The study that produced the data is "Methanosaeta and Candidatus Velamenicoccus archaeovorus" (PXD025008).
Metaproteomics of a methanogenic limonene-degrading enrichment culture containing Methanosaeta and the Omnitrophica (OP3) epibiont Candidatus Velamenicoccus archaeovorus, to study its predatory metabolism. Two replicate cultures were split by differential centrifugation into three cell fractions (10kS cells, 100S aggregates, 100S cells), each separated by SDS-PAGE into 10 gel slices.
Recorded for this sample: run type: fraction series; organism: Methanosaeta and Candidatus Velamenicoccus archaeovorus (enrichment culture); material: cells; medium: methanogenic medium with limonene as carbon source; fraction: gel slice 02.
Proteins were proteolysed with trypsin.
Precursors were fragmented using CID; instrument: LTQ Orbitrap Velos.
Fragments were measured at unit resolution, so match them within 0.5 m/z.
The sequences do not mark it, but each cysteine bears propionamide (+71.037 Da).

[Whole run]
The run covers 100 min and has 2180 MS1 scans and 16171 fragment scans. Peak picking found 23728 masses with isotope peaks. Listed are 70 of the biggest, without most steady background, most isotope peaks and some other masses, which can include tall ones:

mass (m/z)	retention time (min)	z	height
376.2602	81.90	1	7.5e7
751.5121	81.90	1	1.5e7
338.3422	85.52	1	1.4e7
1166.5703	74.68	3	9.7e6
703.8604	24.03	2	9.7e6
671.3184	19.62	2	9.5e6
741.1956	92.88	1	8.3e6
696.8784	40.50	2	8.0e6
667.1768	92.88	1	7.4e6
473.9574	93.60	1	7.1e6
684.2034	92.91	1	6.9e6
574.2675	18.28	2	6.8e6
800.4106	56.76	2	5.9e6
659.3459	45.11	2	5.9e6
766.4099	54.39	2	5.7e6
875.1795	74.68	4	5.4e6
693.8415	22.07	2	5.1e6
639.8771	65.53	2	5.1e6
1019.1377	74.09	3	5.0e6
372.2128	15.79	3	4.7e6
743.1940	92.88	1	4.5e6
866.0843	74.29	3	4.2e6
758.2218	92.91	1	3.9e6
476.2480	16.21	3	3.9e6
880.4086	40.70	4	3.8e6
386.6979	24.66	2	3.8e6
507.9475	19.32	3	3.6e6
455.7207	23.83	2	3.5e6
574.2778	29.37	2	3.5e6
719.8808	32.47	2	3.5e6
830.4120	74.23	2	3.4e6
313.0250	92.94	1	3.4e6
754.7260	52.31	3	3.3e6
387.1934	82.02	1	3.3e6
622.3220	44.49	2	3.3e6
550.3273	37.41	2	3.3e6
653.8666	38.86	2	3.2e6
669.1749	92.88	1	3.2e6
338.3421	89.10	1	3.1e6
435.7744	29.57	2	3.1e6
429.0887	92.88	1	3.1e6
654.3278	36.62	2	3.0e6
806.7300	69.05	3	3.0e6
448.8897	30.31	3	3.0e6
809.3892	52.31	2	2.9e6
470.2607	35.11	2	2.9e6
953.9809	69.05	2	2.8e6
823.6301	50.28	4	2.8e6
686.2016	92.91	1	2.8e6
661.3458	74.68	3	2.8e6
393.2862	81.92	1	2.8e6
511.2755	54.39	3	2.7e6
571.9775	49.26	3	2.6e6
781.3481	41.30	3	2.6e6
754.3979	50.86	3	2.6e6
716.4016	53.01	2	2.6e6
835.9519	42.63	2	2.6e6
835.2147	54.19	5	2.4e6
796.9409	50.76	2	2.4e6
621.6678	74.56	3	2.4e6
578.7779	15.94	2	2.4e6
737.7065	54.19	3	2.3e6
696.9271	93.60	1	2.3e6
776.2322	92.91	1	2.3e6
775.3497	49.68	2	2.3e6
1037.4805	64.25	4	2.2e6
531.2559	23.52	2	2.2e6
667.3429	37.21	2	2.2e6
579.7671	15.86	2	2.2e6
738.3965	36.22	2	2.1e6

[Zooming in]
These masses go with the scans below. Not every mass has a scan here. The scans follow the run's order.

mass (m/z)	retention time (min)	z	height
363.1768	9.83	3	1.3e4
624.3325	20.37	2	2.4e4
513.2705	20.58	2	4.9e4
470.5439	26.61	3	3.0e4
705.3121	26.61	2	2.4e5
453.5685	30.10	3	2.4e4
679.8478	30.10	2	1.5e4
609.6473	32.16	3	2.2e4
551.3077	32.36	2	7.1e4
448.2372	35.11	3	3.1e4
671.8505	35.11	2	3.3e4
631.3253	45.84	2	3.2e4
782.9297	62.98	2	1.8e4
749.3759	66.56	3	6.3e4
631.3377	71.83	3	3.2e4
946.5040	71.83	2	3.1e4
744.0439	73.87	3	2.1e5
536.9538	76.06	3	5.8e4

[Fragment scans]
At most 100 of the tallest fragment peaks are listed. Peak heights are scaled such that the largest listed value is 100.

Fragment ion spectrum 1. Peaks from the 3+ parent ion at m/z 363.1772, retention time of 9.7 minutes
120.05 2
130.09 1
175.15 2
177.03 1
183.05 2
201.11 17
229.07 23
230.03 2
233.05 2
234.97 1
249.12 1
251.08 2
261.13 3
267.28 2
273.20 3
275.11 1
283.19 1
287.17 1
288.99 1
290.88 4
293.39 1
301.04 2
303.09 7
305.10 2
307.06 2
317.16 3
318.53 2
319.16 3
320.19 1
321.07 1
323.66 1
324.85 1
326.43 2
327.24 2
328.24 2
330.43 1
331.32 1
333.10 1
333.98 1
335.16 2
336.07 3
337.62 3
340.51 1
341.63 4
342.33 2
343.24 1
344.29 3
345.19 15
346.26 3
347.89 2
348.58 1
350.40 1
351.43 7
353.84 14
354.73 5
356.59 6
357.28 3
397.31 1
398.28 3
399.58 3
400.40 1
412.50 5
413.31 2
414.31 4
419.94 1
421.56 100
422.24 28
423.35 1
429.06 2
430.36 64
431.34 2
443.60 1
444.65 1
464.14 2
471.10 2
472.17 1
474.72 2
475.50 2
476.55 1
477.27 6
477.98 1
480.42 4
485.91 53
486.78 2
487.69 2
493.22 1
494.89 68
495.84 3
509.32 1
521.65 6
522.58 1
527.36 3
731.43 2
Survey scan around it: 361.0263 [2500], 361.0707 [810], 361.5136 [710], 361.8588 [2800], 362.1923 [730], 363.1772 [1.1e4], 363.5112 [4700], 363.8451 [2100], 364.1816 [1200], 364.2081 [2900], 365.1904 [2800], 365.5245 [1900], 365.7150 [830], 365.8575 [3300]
Top candidate: VEQGFEHNK (very strong)
Assigned peaks:
ion	m/z
y(2)	261.13
y(3)	398.28
y(4)	527.36
y(7)^2	430.36
y(8)^2	494.89
b(2)	229.07
y(7)-H2O^2	421.56
y(8)-H2O^2	485.91
a(2)	201.11

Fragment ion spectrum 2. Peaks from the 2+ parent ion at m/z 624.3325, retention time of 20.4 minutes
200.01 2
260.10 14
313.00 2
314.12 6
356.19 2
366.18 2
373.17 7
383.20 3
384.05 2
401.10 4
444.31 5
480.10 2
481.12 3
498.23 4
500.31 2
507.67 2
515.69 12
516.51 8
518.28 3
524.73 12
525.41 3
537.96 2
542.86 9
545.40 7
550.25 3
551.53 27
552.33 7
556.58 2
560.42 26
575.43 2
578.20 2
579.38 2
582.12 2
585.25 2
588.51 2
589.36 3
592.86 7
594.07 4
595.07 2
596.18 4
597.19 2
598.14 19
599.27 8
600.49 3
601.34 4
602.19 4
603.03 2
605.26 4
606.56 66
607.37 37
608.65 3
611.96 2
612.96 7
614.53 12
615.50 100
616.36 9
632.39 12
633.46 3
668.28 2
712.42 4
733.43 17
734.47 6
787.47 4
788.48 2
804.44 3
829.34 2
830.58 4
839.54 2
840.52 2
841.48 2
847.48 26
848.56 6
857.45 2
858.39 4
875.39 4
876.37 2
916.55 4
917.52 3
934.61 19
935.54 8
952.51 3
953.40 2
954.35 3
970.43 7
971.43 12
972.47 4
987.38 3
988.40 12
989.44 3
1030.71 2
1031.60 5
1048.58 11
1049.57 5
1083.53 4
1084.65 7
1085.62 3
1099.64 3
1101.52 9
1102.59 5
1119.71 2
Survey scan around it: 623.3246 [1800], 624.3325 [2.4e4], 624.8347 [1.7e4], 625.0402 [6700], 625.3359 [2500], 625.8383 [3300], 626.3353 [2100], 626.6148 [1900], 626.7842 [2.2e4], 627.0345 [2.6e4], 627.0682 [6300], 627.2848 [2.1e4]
Top candidate: GAANSNTSTAILK (very strong)
Assigned peaks:
ion	m/z
y(2)	260.10
y(4)	444.31
y(5)	545.40
y(6)	632.39
y(7)	733.43
y(8)	847.48
y(9)	934.61
y(10)	1048.58
y(10)^2	524.73
y(11)^2	560.42
b(3)	200.01
b(4)	314.12
b(5)	401.10
b(9)	804.44
b(10)	875.39
b(11)	988.40
b(12)	1101.52
y(9)-H2O	916.55
y(10)-NH3	1031.60
y(11)-H2O^2	551.53
b(5)-H2O	383.20
b(6)-NH3	498.23
b(10)-H2O	857.45
b(10)-NH3	858.39
b(11)-H2O	970.43
b(11)-NH3	971.43
b(12)-H2O	1083.53
precursor-H2O^2	615.50
y(6) M+1	633.46
y(7) M+1	734.47
y(8) M+1	848.56
b(10) M+1	876.37
y(9) M+1	935.54
b(11)-NH3 M+1	972.47
b(11) M+1	989.44
y(10) M+1	1049.57

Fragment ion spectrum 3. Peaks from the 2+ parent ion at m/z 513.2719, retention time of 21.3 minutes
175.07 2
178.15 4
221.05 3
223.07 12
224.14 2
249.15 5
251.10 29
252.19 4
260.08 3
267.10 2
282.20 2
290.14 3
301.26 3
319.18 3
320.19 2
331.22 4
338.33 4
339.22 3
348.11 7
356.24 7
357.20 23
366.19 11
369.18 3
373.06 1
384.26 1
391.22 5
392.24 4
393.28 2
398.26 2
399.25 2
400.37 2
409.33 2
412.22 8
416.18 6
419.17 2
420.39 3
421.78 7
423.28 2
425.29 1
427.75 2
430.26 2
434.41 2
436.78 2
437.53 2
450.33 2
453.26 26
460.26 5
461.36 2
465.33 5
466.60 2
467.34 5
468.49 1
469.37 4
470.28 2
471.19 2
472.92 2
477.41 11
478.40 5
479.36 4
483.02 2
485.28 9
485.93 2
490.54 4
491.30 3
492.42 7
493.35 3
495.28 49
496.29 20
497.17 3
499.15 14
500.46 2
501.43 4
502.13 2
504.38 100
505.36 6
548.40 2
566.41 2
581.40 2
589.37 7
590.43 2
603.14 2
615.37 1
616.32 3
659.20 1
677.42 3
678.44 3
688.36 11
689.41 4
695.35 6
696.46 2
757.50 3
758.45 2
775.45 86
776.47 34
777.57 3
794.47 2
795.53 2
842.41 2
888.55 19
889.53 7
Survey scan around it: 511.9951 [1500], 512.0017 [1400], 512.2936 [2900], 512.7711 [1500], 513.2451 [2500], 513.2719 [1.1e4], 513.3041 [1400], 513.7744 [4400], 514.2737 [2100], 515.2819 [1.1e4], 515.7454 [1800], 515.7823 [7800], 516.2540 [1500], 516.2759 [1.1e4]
Top candidate: HLSVEEVGR (very strong)
Assigned peaks:
ion	m/z
y(3)	331.22
y(4)	460.26
y(5)	589.37
y(6)	688.36
y(7)	775.45
y(8)	888.55
b(2)	251.10
b(3)	338.33
b(6)	695.35
y(7)-H2O	757.50
b(6)-H2O	677.42
a(2)	223.07
a(4)	409.33
precursor-H2O^2	504.38
y(5) M+1	590.43
y(6) M+1	689.41
b(6) M+1	696.46
y(7) M+1	776.47
y(8) M+1	889.53

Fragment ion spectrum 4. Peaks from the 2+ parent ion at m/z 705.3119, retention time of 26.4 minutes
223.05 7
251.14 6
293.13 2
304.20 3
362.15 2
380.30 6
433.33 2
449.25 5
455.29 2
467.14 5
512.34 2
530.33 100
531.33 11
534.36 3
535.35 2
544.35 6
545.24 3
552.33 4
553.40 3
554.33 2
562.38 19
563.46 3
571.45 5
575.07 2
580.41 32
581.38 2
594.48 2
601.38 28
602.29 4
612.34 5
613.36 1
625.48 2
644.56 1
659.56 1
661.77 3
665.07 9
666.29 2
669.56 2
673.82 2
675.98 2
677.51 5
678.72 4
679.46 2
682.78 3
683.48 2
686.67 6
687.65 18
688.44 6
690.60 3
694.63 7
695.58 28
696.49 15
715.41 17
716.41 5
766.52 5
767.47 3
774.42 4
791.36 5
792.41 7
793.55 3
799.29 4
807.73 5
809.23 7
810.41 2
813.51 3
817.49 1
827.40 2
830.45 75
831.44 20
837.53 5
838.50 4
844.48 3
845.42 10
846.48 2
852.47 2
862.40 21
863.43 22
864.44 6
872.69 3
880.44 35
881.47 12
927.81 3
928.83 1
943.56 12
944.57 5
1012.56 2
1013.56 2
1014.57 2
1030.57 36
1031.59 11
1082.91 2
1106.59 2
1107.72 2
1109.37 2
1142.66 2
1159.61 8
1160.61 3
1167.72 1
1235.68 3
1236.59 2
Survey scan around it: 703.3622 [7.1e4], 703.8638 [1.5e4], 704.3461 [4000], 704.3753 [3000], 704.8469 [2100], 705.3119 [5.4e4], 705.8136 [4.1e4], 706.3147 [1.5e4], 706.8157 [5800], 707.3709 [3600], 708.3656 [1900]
Top candidate: SYESIDNAPEER (very strong)
Assigned peaks:
ion	m/z
y(2)	304.20
y(3)	433.33
y(4)	530.33
y(5)	601.38
y(6)	715.41
y(7)	830.45
y(8)	943.56
y(9)	1030.57
y(10)	1159.61
b(2)	251.14
b(3)	380.30
b(8)	880.44
b(10)	1106.59
b(11)	1235.68
y(7)-NH3	813.51
y(9)-NH3	1013.56
y(10)-NH3	1142.66
b(4)-H2O	449.25
b(5)-H2O	562.38
b(7)-H2O	791.36
b(7)-NH3	792.41
b(8)-H2O	862.40
b(8)-NH3	863.43
a(5)	552.33
a(8)	852.47
b(5) or y(10)^2	580.41
y(4) M+1	531.33
b(5)-H2O M+1	563.46
y(5) M+1	602.29
y(6) M+1	716.41
b(7)-NH3 M+1	793.55
y(7) M+1	831.44
b(8)-NH3 M+1	864.44
b(8) M+1	881.47
y(8) M+1	944.57
y(9) M+1	1031.59
y(10) M+1	1160.61
b(11) M+1	1236.59

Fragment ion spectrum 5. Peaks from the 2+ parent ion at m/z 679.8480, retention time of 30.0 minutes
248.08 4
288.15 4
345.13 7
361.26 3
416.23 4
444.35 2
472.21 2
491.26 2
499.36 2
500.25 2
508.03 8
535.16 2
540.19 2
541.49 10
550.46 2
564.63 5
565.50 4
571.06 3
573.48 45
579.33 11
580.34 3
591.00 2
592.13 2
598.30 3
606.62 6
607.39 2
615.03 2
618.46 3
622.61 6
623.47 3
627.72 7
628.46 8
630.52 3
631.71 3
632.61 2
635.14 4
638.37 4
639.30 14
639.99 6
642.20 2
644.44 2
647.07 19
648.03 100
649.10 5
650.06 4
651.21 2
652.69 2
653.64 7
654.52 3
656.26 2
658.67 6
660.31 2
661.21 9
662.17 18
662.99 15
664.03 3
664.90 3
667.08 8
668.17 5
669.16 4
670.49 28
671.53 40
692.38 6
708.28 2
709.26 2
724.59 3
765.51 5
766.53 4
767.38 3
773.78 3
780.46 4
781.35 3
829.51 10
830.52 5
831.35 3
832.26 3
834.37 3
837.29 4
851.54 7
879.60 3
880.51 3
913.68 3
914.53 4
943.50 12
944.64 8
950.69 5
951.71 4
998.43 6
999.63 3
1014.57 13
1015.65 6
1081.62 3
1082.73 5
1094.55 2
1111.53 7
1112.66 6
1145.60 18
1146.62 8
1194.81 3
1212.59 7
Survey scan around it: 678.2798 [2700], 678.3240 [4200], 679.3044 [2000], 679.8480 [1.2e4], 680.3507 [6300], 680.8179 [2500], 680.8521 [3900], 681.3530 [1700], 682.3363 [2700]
Top candidate: NVMANHLAM(+15.99)ITK (very strong)
Assigned peaks:
ion	m/z
y(2)	248.08
y(3)	361.26
y(5)	579.33
y(6)	692.38
y(7)	829.51
y(8)	943.50
y(9)	1014.57
y(10)	1145.60
y(10)^2	573.48
b(3)	345.13
b(4)	416.23
b(7)	780.46
b(9)	998.43
b(10)	1111.53
b(11)	1212.59
b(8)-NH3	834.37
b(10)-NH3	1094.55
a(6)	639.30
y(5) M+1	580.34
y(7) M+1	830.52
y(8) M+1	944.64
y(9) M+1	1015.65
b(10) M+1	1112.66
y(10) M+1	1146.62

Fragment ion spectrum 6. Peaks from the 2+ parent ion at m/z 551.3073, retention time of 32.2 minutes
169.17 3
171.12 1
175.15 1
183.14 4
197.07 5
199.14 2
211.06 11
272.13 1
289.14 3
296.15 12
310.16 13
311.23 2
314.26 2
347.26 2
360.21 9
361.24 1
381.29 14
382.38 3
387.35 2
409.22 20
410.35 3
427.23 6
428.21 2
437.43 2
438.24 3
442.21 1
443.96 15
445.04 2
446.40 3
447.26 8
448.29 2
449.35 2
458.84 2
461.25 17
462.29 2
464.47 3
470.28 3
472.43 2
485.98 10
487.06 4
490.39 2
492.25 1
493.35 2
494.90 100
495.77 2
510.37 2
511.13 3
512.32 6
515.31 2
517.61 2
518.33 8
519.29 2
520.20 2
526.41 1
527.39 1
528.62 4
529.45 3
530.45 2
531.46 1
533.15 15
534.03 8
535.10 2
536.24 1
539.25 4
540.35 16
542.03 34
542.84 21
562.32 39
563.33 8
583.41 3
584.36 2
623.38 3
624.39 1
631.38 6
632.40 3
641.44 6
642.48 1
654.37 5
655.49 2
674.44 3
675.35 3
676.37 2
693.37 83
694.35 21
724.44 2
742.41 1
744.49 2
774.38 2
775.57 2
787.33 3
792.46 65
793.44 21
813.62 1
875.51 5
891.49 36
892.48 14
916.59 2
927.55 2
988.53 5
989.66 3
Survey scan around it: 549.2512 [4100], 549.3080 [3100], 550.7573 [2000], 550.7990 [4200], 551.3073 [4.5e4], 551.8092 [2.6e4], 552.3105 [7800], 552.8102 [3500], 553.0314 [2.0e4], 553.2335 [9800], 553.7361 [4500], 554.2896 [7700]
Top candidate: LPVVMTTANR (very strong)
Assigned peaks:
ion	m/z
y(2)	289.14
y(3)	360.21
y(4)	461.25
y(5)	562.32
y(6)	693.37
y(7)	792.46
y(8)	891.49
y(9)	988.53
y(9)^2	494.90
b(2)	211.06
b(3)	310.16
b(4)	409.22
b(5)	540.35
b(6)	641.44
y(6)-H2O	675.35
y(7)-H2O	774.38
y(9)-H2O^2	485.98
b(6)-H2O	623.38
b(7)-H2O	724.44
a(2)	183.14
a(4)	381.29
a(5)	512.32
precursor-H2O^2	542.03
y(3) M+1	361.24
b(4) M+1	410.35
y(4) M+1	462.29
y(5) M+1	563.33
b(6)-H2O M+1	624.39
b(6) M+1	642.48
y(6) M+1	694.35
y(7) M+1	793.44
y(8) M+1	892.48
y(9) M+1	989.66

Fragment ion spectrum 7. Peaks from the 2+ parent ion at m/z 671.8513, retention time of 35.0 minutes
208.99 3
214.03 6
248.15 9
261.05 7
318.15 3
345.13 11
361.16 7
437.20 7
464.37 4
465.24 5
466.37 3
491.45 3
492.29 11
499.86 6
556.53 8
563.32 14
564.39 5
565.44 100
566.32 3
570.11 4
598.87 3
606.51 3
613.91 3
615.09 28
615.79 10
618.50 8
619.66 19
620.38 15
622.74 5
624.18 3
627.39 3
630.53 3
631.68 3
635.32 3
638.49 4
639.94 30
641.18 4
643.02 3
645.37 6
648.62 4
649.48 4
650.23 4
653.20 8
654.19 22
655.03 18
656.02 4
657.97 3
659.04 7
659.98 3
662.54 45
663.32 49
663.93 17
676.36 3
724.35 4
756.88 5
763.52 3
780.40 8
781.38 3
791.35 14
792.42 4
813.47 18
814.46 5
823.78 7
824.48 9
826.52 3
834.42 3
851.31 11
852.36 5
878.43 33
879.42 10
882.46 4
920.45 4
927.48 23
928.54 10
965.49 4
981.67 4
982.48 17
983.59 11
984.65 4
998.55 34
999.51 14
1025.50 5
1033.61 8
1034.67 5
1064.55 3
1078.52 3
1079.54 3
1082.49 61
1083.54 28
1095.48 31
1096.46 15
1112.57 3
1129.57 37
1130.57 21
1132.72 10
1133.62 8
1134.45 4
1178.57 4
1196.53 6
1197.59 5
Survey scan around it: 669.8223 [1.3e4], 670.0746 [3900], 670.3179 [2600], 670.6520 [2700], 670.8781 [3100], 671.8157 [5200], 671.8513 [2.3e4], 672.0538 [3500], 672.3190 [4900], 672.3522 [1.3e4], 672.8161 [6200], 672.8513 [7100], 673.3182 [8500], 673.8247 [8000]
Against scan 5, the neutral mass is about 15.99 Da lighter. Recurring here: scan 5's b(3), b(7), y(2) and y(3). Shifted by that mass: scan 5's b(9) to 982.48, b(10) to 1095.48, b(11) to 1196.53, y(5) to 563.32, y(6) to 676.36.
Top candidate: NVMANHLAMITK (very strong)
Assigned peaks:
ion	m/z
y(2)	248.15
y(3)	361.16
y(4)	492.29
y(5)	563.32
y(6)	676.36
y(7)	813.47
y(8)	927.48
y(9)	998.55
y(10)	1129.57
y(10)^2	565.44
y(11)^2	615.09
b(2)	214.03
b(3)	345.13
b(7)	780.40
b(8)	851.31
b(9)	982.48
b(10)	1095.48
b(11)	1196.53
y(10)-NH3	1112.57
b(8)-NH3	834.42
b(9)-NH3	965.49
b(10)-NH3	1078.52
b(11)-H2O	1178.57
precursor-H2O^2	663.32
y(5) M+1	564.39
b(7) M+1	781.38
y(7) M+1	814.46
b(8) M+1	852.36
y(8) M+1	928.54
b(9) M+1	983.59
y(9) M+1	999.51
b(10) M+1	1096.46
y(10) M+1	1130.57
b(11) M+1	1197.59

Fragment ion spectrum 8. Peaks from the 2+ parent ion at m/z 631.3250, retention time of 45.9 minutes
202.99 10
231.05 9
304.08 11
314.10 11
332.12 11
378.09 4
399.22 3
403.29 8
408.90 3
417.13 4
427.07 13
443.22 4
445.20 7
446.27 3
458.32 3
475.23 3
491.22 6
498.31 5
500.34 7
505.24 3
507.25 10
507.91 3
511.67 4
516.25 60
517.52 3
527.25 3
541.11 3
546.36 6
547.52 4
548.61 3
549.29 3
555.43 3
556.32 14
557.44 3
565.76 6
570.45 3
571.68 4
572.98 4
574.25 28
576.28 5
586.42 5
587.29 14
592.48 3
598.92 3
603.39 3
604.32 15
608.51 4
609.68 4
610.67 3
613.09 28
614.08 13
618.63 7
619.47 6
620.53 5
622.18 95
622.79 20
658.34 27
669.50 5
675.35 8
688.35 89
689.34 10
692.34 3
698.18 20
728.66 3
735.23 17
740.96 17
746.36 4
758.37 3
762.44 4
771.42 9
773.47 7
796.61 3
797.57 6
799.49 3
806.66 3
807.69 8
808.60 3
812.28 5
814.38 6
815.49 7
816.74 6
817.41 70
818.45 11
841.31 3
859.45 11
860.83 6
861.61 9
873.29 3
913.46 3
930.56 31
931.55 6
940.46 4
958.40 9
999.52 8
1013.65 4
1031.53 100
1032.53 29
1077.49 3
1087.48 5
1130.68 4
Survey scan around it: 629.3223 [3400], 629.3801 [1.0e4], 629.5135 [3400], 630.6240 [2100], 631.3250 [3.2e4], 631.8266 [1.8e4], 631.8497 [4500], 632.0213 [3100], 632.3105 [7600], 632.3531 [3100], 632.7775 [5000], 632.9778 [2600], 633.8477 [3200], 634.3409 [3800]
Top candidate: MVTLEGDLVER (very strong)
Assigned peaks:
ion	m/z
y(3)	403.29
y(4)	516.25
y(6)	688.35
y(7)	817.41
y(8)	930.56
y(9)	1031.53
y(10)	1130.68
b(2)	231.05
b(3)	332.12
b(4)	445.20
b(5)	574.25
b(7)	746.36
b(8)	859.45
b(9)	958.40
b(10)	1087.48
y(4)-H2O	498.31
y(7)-H2O	799.49
y(8)-NH3	913.46
y(9)-H2O^2	507.25
b(3)-H2O	314.10
b(5)-H2O	556.32
b(8)-H2O	841.31
b(9)-H2O	940.46
a(2)	202.99
y(2) or a(3)	304.08
precursor-H2O^2	622.18
b(4) M+1	446.27
b(5)-H2O M+1	557.44
y(6) M+1	689.34
y(7) M+1	818.45
y(8) M+1	931.55
y(9) M+1	1032.53

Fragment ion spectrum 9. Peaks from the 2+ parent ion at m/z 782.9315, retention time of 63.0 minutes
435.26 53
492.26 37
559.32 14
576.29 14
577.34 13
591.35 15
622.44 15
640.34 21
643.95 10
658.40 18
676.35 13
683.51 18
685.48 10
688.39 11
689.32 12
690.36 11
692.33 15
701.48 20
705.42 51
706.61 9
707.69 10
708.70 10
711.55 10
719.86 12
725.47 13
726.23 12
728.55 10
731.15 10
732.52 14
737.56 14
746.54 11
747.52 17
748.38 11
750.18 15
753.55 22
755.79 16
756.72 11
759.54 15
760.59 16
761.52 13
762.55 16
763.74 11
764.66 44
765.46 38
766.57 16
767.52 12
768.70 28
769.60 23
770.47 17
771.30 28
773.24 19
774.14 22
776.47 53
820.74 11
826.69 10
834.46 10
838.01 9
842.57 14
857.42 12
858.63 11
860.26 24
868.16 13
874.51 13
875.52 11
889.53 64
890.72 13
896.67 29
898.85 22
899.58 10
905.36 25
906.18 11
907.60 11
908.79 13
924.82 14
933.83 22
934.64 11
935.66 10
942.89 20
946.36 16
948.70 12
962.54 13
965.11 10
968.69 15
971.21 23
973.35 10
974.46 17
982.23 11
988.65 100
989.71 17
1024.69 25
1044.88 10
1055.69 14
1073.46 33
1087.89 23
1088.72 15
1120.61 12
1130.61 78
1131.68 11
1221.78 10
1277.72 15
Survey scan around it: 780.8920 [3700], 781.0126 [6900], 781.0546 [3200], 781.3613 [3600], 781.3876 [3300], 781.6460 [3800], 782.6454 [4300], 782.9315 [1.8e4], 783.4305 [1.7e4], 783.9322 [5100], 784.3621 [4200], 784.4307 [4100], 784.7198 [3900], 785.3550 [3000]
Top candidate: AMSSTVVLANVGFLR (very strong)
Assigned peaks:
ion	m/z
y(3)	435.26
y(4)	492.26
y(5)	591.35
y(6)	705.42
y(7)	776.47
y(8)	889.53
y(9)	988.65
b(7)	676.35
b(10)	974.46
b(11)	1073.46
b(12)	1130.61
b(13)	1277.72
y(6)-NH3	688.39
b(6)-H2O	559.32
precursor-H2O^2	774.14
y(6) M+1	706.61
y(8) M+1	890.72
y(9) M+1	989.71
b(12) M+1	1131.68

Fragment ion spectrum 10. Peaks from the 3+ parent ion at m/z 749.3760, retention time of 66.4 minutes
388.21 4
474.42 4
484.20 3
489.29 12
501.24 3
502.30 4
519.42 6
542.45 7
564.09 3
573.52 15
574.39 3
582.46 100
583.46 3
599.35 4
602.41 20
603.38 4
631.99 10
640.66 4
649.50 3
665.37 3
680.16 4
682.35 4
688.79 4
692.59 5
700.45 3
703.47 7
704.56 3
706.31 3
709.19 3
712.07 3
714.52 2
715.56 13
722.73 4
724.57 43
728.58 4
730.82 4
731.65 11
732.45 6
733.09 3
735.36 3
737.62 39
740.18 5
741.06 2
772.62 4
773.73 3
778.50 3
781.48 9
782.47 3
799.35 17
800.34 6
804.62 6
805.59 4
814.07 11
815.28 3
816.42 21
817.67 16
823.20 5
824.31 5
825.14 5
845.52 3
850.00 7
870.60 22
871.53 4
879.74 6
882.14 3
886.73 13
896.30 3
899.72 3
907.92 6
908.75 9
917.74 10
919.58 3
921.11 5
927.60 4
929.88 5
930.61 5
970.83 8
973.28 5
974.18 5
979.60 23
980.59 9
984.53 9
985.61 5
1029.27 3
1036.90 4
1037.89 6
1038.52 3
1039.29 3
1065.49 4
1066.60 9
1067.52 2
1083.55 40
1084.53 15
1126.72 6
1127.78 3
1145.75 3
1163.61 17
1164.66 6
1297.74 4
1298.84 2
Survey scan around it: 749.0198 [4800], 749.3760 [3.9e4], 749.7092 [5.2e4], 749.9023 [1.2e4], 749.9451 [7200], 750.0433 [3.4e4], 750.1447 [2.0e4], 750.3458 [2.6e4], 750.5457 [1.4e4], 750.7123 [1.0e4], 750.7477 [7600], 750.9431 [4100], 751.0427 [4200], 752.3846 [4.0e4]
Top candidate: DPSLWTVANVPM(+15.99)DTTLTVNR (very strong)
Assigned peaks:
ion	m/z
y(3)	388.21
y(4)	489.29
y(5)	602.41
y(6)	703.47
y(8)	919.58
y(9)	1066.60
y(10)	1163.61
y(10)^2	582.46
y(11)^2	631.99
y(13)^2	724.57
y(16)^2	917.74
b(5)	599.35
b(6)	700.45
b(7)	799.35
b(9)	984.53
b(10)	1083.55
b(18)^2	979.60
y(10)-H2O^2	573.52
y(13)-H2O^2	715.56
b(6)-H2O	682.35
b(7)-H2O	781.48
b(15)-H2O^2	814.07
b(16)-H2O^2 or b(8)	870.60
y(5) M+1	603.38
y(6) M+1	704.56
b(7)-H2O M+1	782.47
b(7) M+1	800.34
b(9) M+1	985.61
y(9) M+1	1067.52
b(10) M+1	1084.53
y(10) M+1	1164.66

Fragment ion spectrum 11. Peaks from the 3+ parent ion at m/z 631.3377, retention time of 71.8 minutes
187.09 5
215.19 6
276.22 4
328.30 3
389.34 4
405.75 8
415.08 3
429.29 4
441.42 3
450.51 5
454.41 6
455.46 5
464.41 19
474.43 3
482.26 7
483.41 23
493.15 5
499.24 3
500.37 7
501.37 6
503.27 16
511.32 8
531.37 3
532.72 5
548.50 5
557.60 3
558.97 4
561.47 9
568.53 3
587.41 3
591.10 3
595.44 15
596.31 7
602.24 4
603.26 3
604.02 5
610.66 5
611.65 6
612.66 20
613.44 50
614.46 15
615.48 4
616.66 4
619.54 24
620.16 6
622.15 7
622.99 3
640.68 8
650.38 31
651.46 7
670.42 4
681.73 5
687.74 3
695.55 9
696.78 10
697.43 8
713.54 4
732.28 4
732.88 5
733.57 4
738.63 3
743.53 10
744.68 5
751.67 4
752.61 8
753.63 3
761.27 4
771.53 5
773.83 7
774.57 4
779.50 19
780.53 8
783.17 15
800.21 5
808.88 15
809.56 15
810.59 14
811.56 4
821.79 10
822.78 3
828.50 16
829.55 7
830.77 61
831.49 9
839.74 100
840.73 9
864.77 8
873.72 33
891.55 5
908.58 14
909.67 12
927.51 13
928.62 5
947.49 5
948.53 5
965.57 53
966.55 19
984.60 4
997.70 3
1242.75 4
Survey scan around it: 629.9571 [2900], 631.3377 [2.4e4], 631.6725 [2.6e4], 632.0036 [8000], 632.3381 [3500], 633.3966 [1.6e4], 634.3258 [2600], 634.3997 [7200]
Top candidate: TILTALGTGVGEEFNLEK (very strong)
Assigned peaks:
ion	m/z
y(2)	276.22
y(3)	389.34
y(4)	503.27
y(5)	650.38
y(6)	779.50
y(7)	908.58
y(8)	965.57
y(10)^2	561.47
y(12)^2	640.68
y(13)^2	696.78
y(15)^2	783.17
y(16)^2	839.74
b(2)	215.19
b(3)	328.30
b(4)	429.29
b(5)	500.37
b(6)	613.44
b(7)	670.42
b(8)	771.53
b(9)	828.50
b(10)	927.51
b(10)^2	464.41
b(11)	984.60
b(13)	1242.75
b(14)^2	695.55
b(15)^2	752.61
b(16)^2	808.88
b(17)^2	873.72
y(8)-H2O	947.49
b(6)-H2O	595.44
b(9)-H2O^2	405.75
b(15)-H2O^2 or a(8)	743.53
b(6)-H2O M+1	596.31
b(6) M+1	614.46
y(5) M+1	651.46
y(6) M+1	780.53
b(9) M+1	829.55
b(10) M+1	928.62
y(8) M+1	966.55

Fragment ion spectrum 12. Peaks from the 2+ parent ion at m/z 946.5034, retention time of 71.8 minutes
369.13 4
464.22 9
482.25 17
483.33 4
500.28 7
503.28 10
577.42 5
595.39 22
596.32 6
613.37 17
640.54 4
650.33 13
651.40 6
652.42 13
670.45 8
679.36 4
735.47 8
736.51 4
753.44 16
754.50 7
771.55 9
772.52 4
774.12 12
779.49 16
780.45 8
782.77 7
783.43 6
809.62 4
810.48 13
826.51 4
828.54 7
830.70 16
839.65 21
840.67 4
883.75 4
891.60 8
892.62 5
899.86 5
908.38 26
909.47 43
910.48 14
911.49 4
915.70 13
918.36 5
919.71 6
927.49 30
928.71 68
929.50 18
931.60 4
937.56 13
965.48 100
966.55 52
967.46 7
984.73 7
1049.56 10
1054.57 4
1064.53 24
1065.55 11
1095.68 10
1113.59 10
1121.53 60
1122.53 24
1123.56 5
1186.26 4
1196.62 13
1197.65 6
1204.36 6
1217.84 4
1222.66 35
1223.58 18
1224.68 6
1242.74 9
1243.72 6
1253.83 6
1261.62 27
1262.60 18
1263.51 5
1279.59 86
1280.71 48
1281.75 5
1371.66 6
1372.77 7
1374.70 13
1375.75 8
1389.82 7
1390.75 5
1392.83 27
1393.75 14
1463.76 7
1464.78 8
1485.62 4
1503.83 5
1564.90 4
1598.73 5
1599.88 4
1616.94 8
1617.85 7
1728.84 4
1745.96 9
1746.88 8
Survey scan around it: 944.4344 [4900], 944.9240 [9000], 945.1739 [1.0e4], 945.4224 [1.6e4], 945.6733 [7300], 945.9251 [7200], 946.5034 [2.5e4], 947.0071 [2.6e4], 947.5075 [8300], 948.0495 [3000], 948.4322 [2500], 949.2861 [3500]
Same neutral mass as scan 11, at another charge and at about the same time. Recurring here: scan 11's b(10), b(13), y(4), y(5), y(6), y(7), y(8) and y(16)^2.
Top candidate: TILTALGTGVGEEFNLEK (very strong)
Assigned peaks:
ion	m/z
y(4)	503.28
y(5)	650.33
y(6)	779.49
y(7)	908.38
y(8)	965.48
y(9)	1064.53
y(10)	1121.53
y(11)	1222.66
y(12)	1279.59
y(13)	1392.83
y(14)	1463.76
y(15)	1564.90
y(16)^2	839.65
b(5)	500.28
b(6)	613.37
b(7)	670.45
b(8)	771.55
b(9)	828.54
b(10)	927.49
b(12)	1113.59
b(13)	1242.74
b(14)	1389.82
b(15)	1503.83
b(16)	1616.94
b(17)	1745.96
y(12)-H2O	1261.62
y(13)-H2O	1374.70
y(15)-H2O^2	774.12
b(5)-H2O	482.25
b(6)-H2O	595.39
b(7)-H2O	652.42
b(8)-H2O	753.44
b(9)-H2O	810.48
b(10)-H2O	909.47
b(12)-H2O	1095.68
b(14)-H2O	1371.66
b(17)-NH3	1728.84
precursor-H2O^2	937.56
b(5)-H2O M+1	483.33
y(5) M+1	651.40
b(8)-H2O M+1	754.50
b(8) M+1	772.52
y(6) M+1	780.45
b(10)-H2O M+1	910.48
y(8) M+1	966.55
y(9) M+1	1065.55
y(10) M+1	1122.53
y(11) M+1	1223.58
b(13) M+1	1243.72
y(12) M+1	1280.71
y(13)-H2O M+1	1375.75
b(14) M+1	1390.75
y(13) M+1	1393.75
b(16) M+1	1617.85
b(17) M+1	1746.88

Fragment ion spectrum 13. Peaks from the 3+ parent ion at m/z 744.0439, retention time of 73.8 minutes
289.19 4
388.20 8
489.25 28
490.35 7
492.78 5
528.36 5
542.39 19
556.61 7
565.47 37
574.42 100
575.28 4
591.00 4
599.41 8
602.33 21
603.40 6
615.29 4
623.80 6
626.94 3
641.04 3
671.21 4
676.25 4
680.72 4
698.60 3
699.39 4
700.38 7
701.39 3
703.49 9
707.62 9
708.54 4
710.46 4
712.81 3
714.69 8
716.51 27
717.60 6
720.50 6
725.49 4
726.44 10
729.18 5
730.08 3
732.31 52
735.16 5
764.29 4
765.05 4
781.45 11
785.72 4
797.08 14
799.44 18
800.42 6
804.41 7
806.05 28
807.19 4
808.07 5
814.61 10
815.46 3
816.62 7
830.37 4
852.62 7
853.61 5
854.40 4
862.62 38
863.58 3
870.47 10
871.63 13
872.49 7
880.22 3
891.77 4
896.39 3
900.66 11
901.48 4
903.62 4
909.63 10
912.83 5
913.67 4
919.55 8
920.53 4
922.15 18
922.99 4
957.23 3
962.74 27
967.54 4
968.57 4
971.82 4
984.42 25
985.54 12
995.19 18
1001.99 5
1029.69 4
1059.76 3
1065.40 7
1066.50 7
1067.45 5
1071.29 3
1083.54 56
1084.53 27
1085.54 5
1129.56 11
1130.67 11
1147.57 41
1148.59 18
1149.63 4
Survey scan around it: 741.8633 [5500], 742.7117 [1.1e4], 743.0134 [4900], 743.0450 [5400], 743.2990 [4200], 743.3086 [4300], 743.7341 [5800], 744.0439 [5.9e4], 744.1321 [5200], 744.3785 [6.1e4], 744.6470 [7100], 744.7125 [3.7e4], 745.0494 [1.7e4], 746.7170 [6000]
Against scan 10, the neutral mass is about 16.00 Da lighter. Shared peaks include that scan's b(7), b(9), b(10), y(3), y(4), y(5), y(6) and y(8). Shifted by that mass, divided by the ion's charge: scan 10's y(10) to 1147.57, y(10)^2 to 574.42, y(11)^2 to 623.80, y(13)^2 to 716.51, y(16)^2 to 909.63.
Top candidate: DPSLWTVANVPMDTTLTVNR (very strong)
Assigned peaks:
ion	m/z
y(2)	289.19
y(3)	388.20
y(4)	489.25
y(5)	602.33
y(6)	703.49
y(7)	804.41
y(8)	919.55
y(10)	1147.57
y(10)^2	574.42
y(11)^2	623.80
y(13)^2	716.51
y(16)^2	909.63
b(5)	599.41
b(6)	700.38
b(7)	799.44
b(8)	870.47
b(9)	984.42
b(10)	1083.54
b(10)^2	542.39
b(16)^2	871.63
b(17)^2	922.15
y(10)-H2O	1129.56
y(10)-H2O^2	565.47
y(16)-H2O^2	900.66
b(7)-H2O	781.45
b(15)-H2O^2	806.05
b(16)-H2O^2	862.62
b(18)-H2O^2	962.74
y(4) M+1	490.35
y(5) M+1	603.40
b(6) M+1	701.39
b(7) M+1	800.42
y(8) M+1	920.53
b(9) M+1	985.54
b(10) M+1	1084.53
y(10) M+1	1148.59

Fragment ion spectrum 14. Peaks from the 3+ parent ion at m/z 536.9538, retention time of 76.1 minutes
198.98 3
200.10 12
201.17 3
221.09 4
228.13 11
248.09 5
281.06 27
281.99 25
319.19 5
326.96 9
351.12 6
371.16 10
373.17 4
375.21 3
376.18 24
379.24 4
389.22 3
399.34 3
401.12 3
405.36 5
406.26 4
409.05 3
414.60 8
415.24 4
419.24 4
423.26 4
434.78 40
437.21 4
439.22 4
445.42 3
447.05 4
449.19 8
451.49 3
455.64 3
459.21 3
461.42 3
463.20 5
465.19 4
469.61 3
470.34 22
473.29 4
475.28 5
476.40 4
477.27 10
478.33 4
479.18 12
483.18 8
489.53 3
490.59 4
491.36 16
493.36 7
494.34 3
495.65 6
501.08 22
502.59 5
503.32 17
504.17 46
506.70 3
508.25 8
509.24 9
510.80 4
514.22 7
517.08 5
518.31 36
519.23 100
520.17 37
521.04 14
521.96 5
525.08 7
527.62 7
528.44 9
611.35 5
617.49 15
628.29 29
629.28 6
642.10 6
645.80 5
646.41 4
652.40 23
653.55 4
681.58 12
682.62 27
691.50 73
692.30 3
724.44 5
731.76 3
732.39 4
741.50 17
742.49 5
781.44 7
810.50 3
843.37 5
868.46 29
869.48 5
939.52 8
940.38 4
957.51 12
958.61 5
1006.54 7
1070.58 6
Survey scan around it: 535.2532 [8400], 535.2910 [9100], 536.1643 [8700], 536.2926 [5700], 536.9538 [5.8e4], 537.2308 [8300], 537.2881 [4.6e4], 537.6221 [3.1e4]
Top candidate: NIVSDVISELYGATK (very strong)
Assigned peaks:
ion	m/z
y(2)	248.09
y(3)	319.19
y(4)	376.18
y(6)	652.40
y(6)^2	326.96
y(7)	781.44
y(8)	868.46
y(8)^2	434.78
y(9)^2	491.36
y(13)^2	691.50
b(2)	228.13
b(6)	628.29
b(7)	741.50
b(7)^2	371.16
b(8)^2	414.60
b(9)	957.51
b(9)^2	479.18
b(10)	1070.58
b(11)^2	617.49
b(13)^2	681.58
y(13)-H2O^2	682.62
b(6)-NH3	611.35
b(8)-H2O	810.50
b(9)-H2O	939.52
b(9)-H2O^2	470.34
a(2)	200.10
b(6) M+1	629.28
y(6) M+1	653.55
b(7) M+1	742.49
y(8) M+1	869.48
b(9)-H2O M+1	940.38
b(9) M+1	958.61

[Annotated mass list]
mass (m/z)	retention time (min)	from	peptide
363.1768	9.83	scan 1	VEQGFEHNK
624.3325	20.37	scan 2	GAANSNTSTAILK
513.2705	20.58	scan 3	HLSVEEVGR
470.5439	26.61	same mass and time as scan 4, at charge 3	SYESIDNAPEER
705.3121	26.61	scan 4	SYESIDNAPEER
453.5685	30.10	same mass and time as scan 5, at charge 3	NVMANHLAM(+15.99)ITK
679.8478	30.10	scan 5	NVMANHLAM(+15.99)ITK
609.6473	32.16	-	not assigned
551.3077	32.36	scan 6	LPVVMTTANR
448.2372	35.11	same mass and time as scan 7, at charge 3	NVMANHLAMITK
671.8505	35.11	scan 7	NVMANHLAMITK
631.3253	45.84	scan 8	MVTLEGDLVER
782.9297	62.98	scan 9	AMSSTVVLANVGFLR
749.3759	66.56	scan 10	DPSLWTVANVPM(+15.99)DTTLTVNR
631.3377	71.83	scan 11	TILTALGTGVGEEFNLEK
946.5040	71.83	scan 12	TILTALGTGVGEEFNLEK
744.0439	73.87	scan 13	DPSLWTVANVPMDTTLTVNR
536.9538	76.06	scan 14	NIVSDVISELYGATK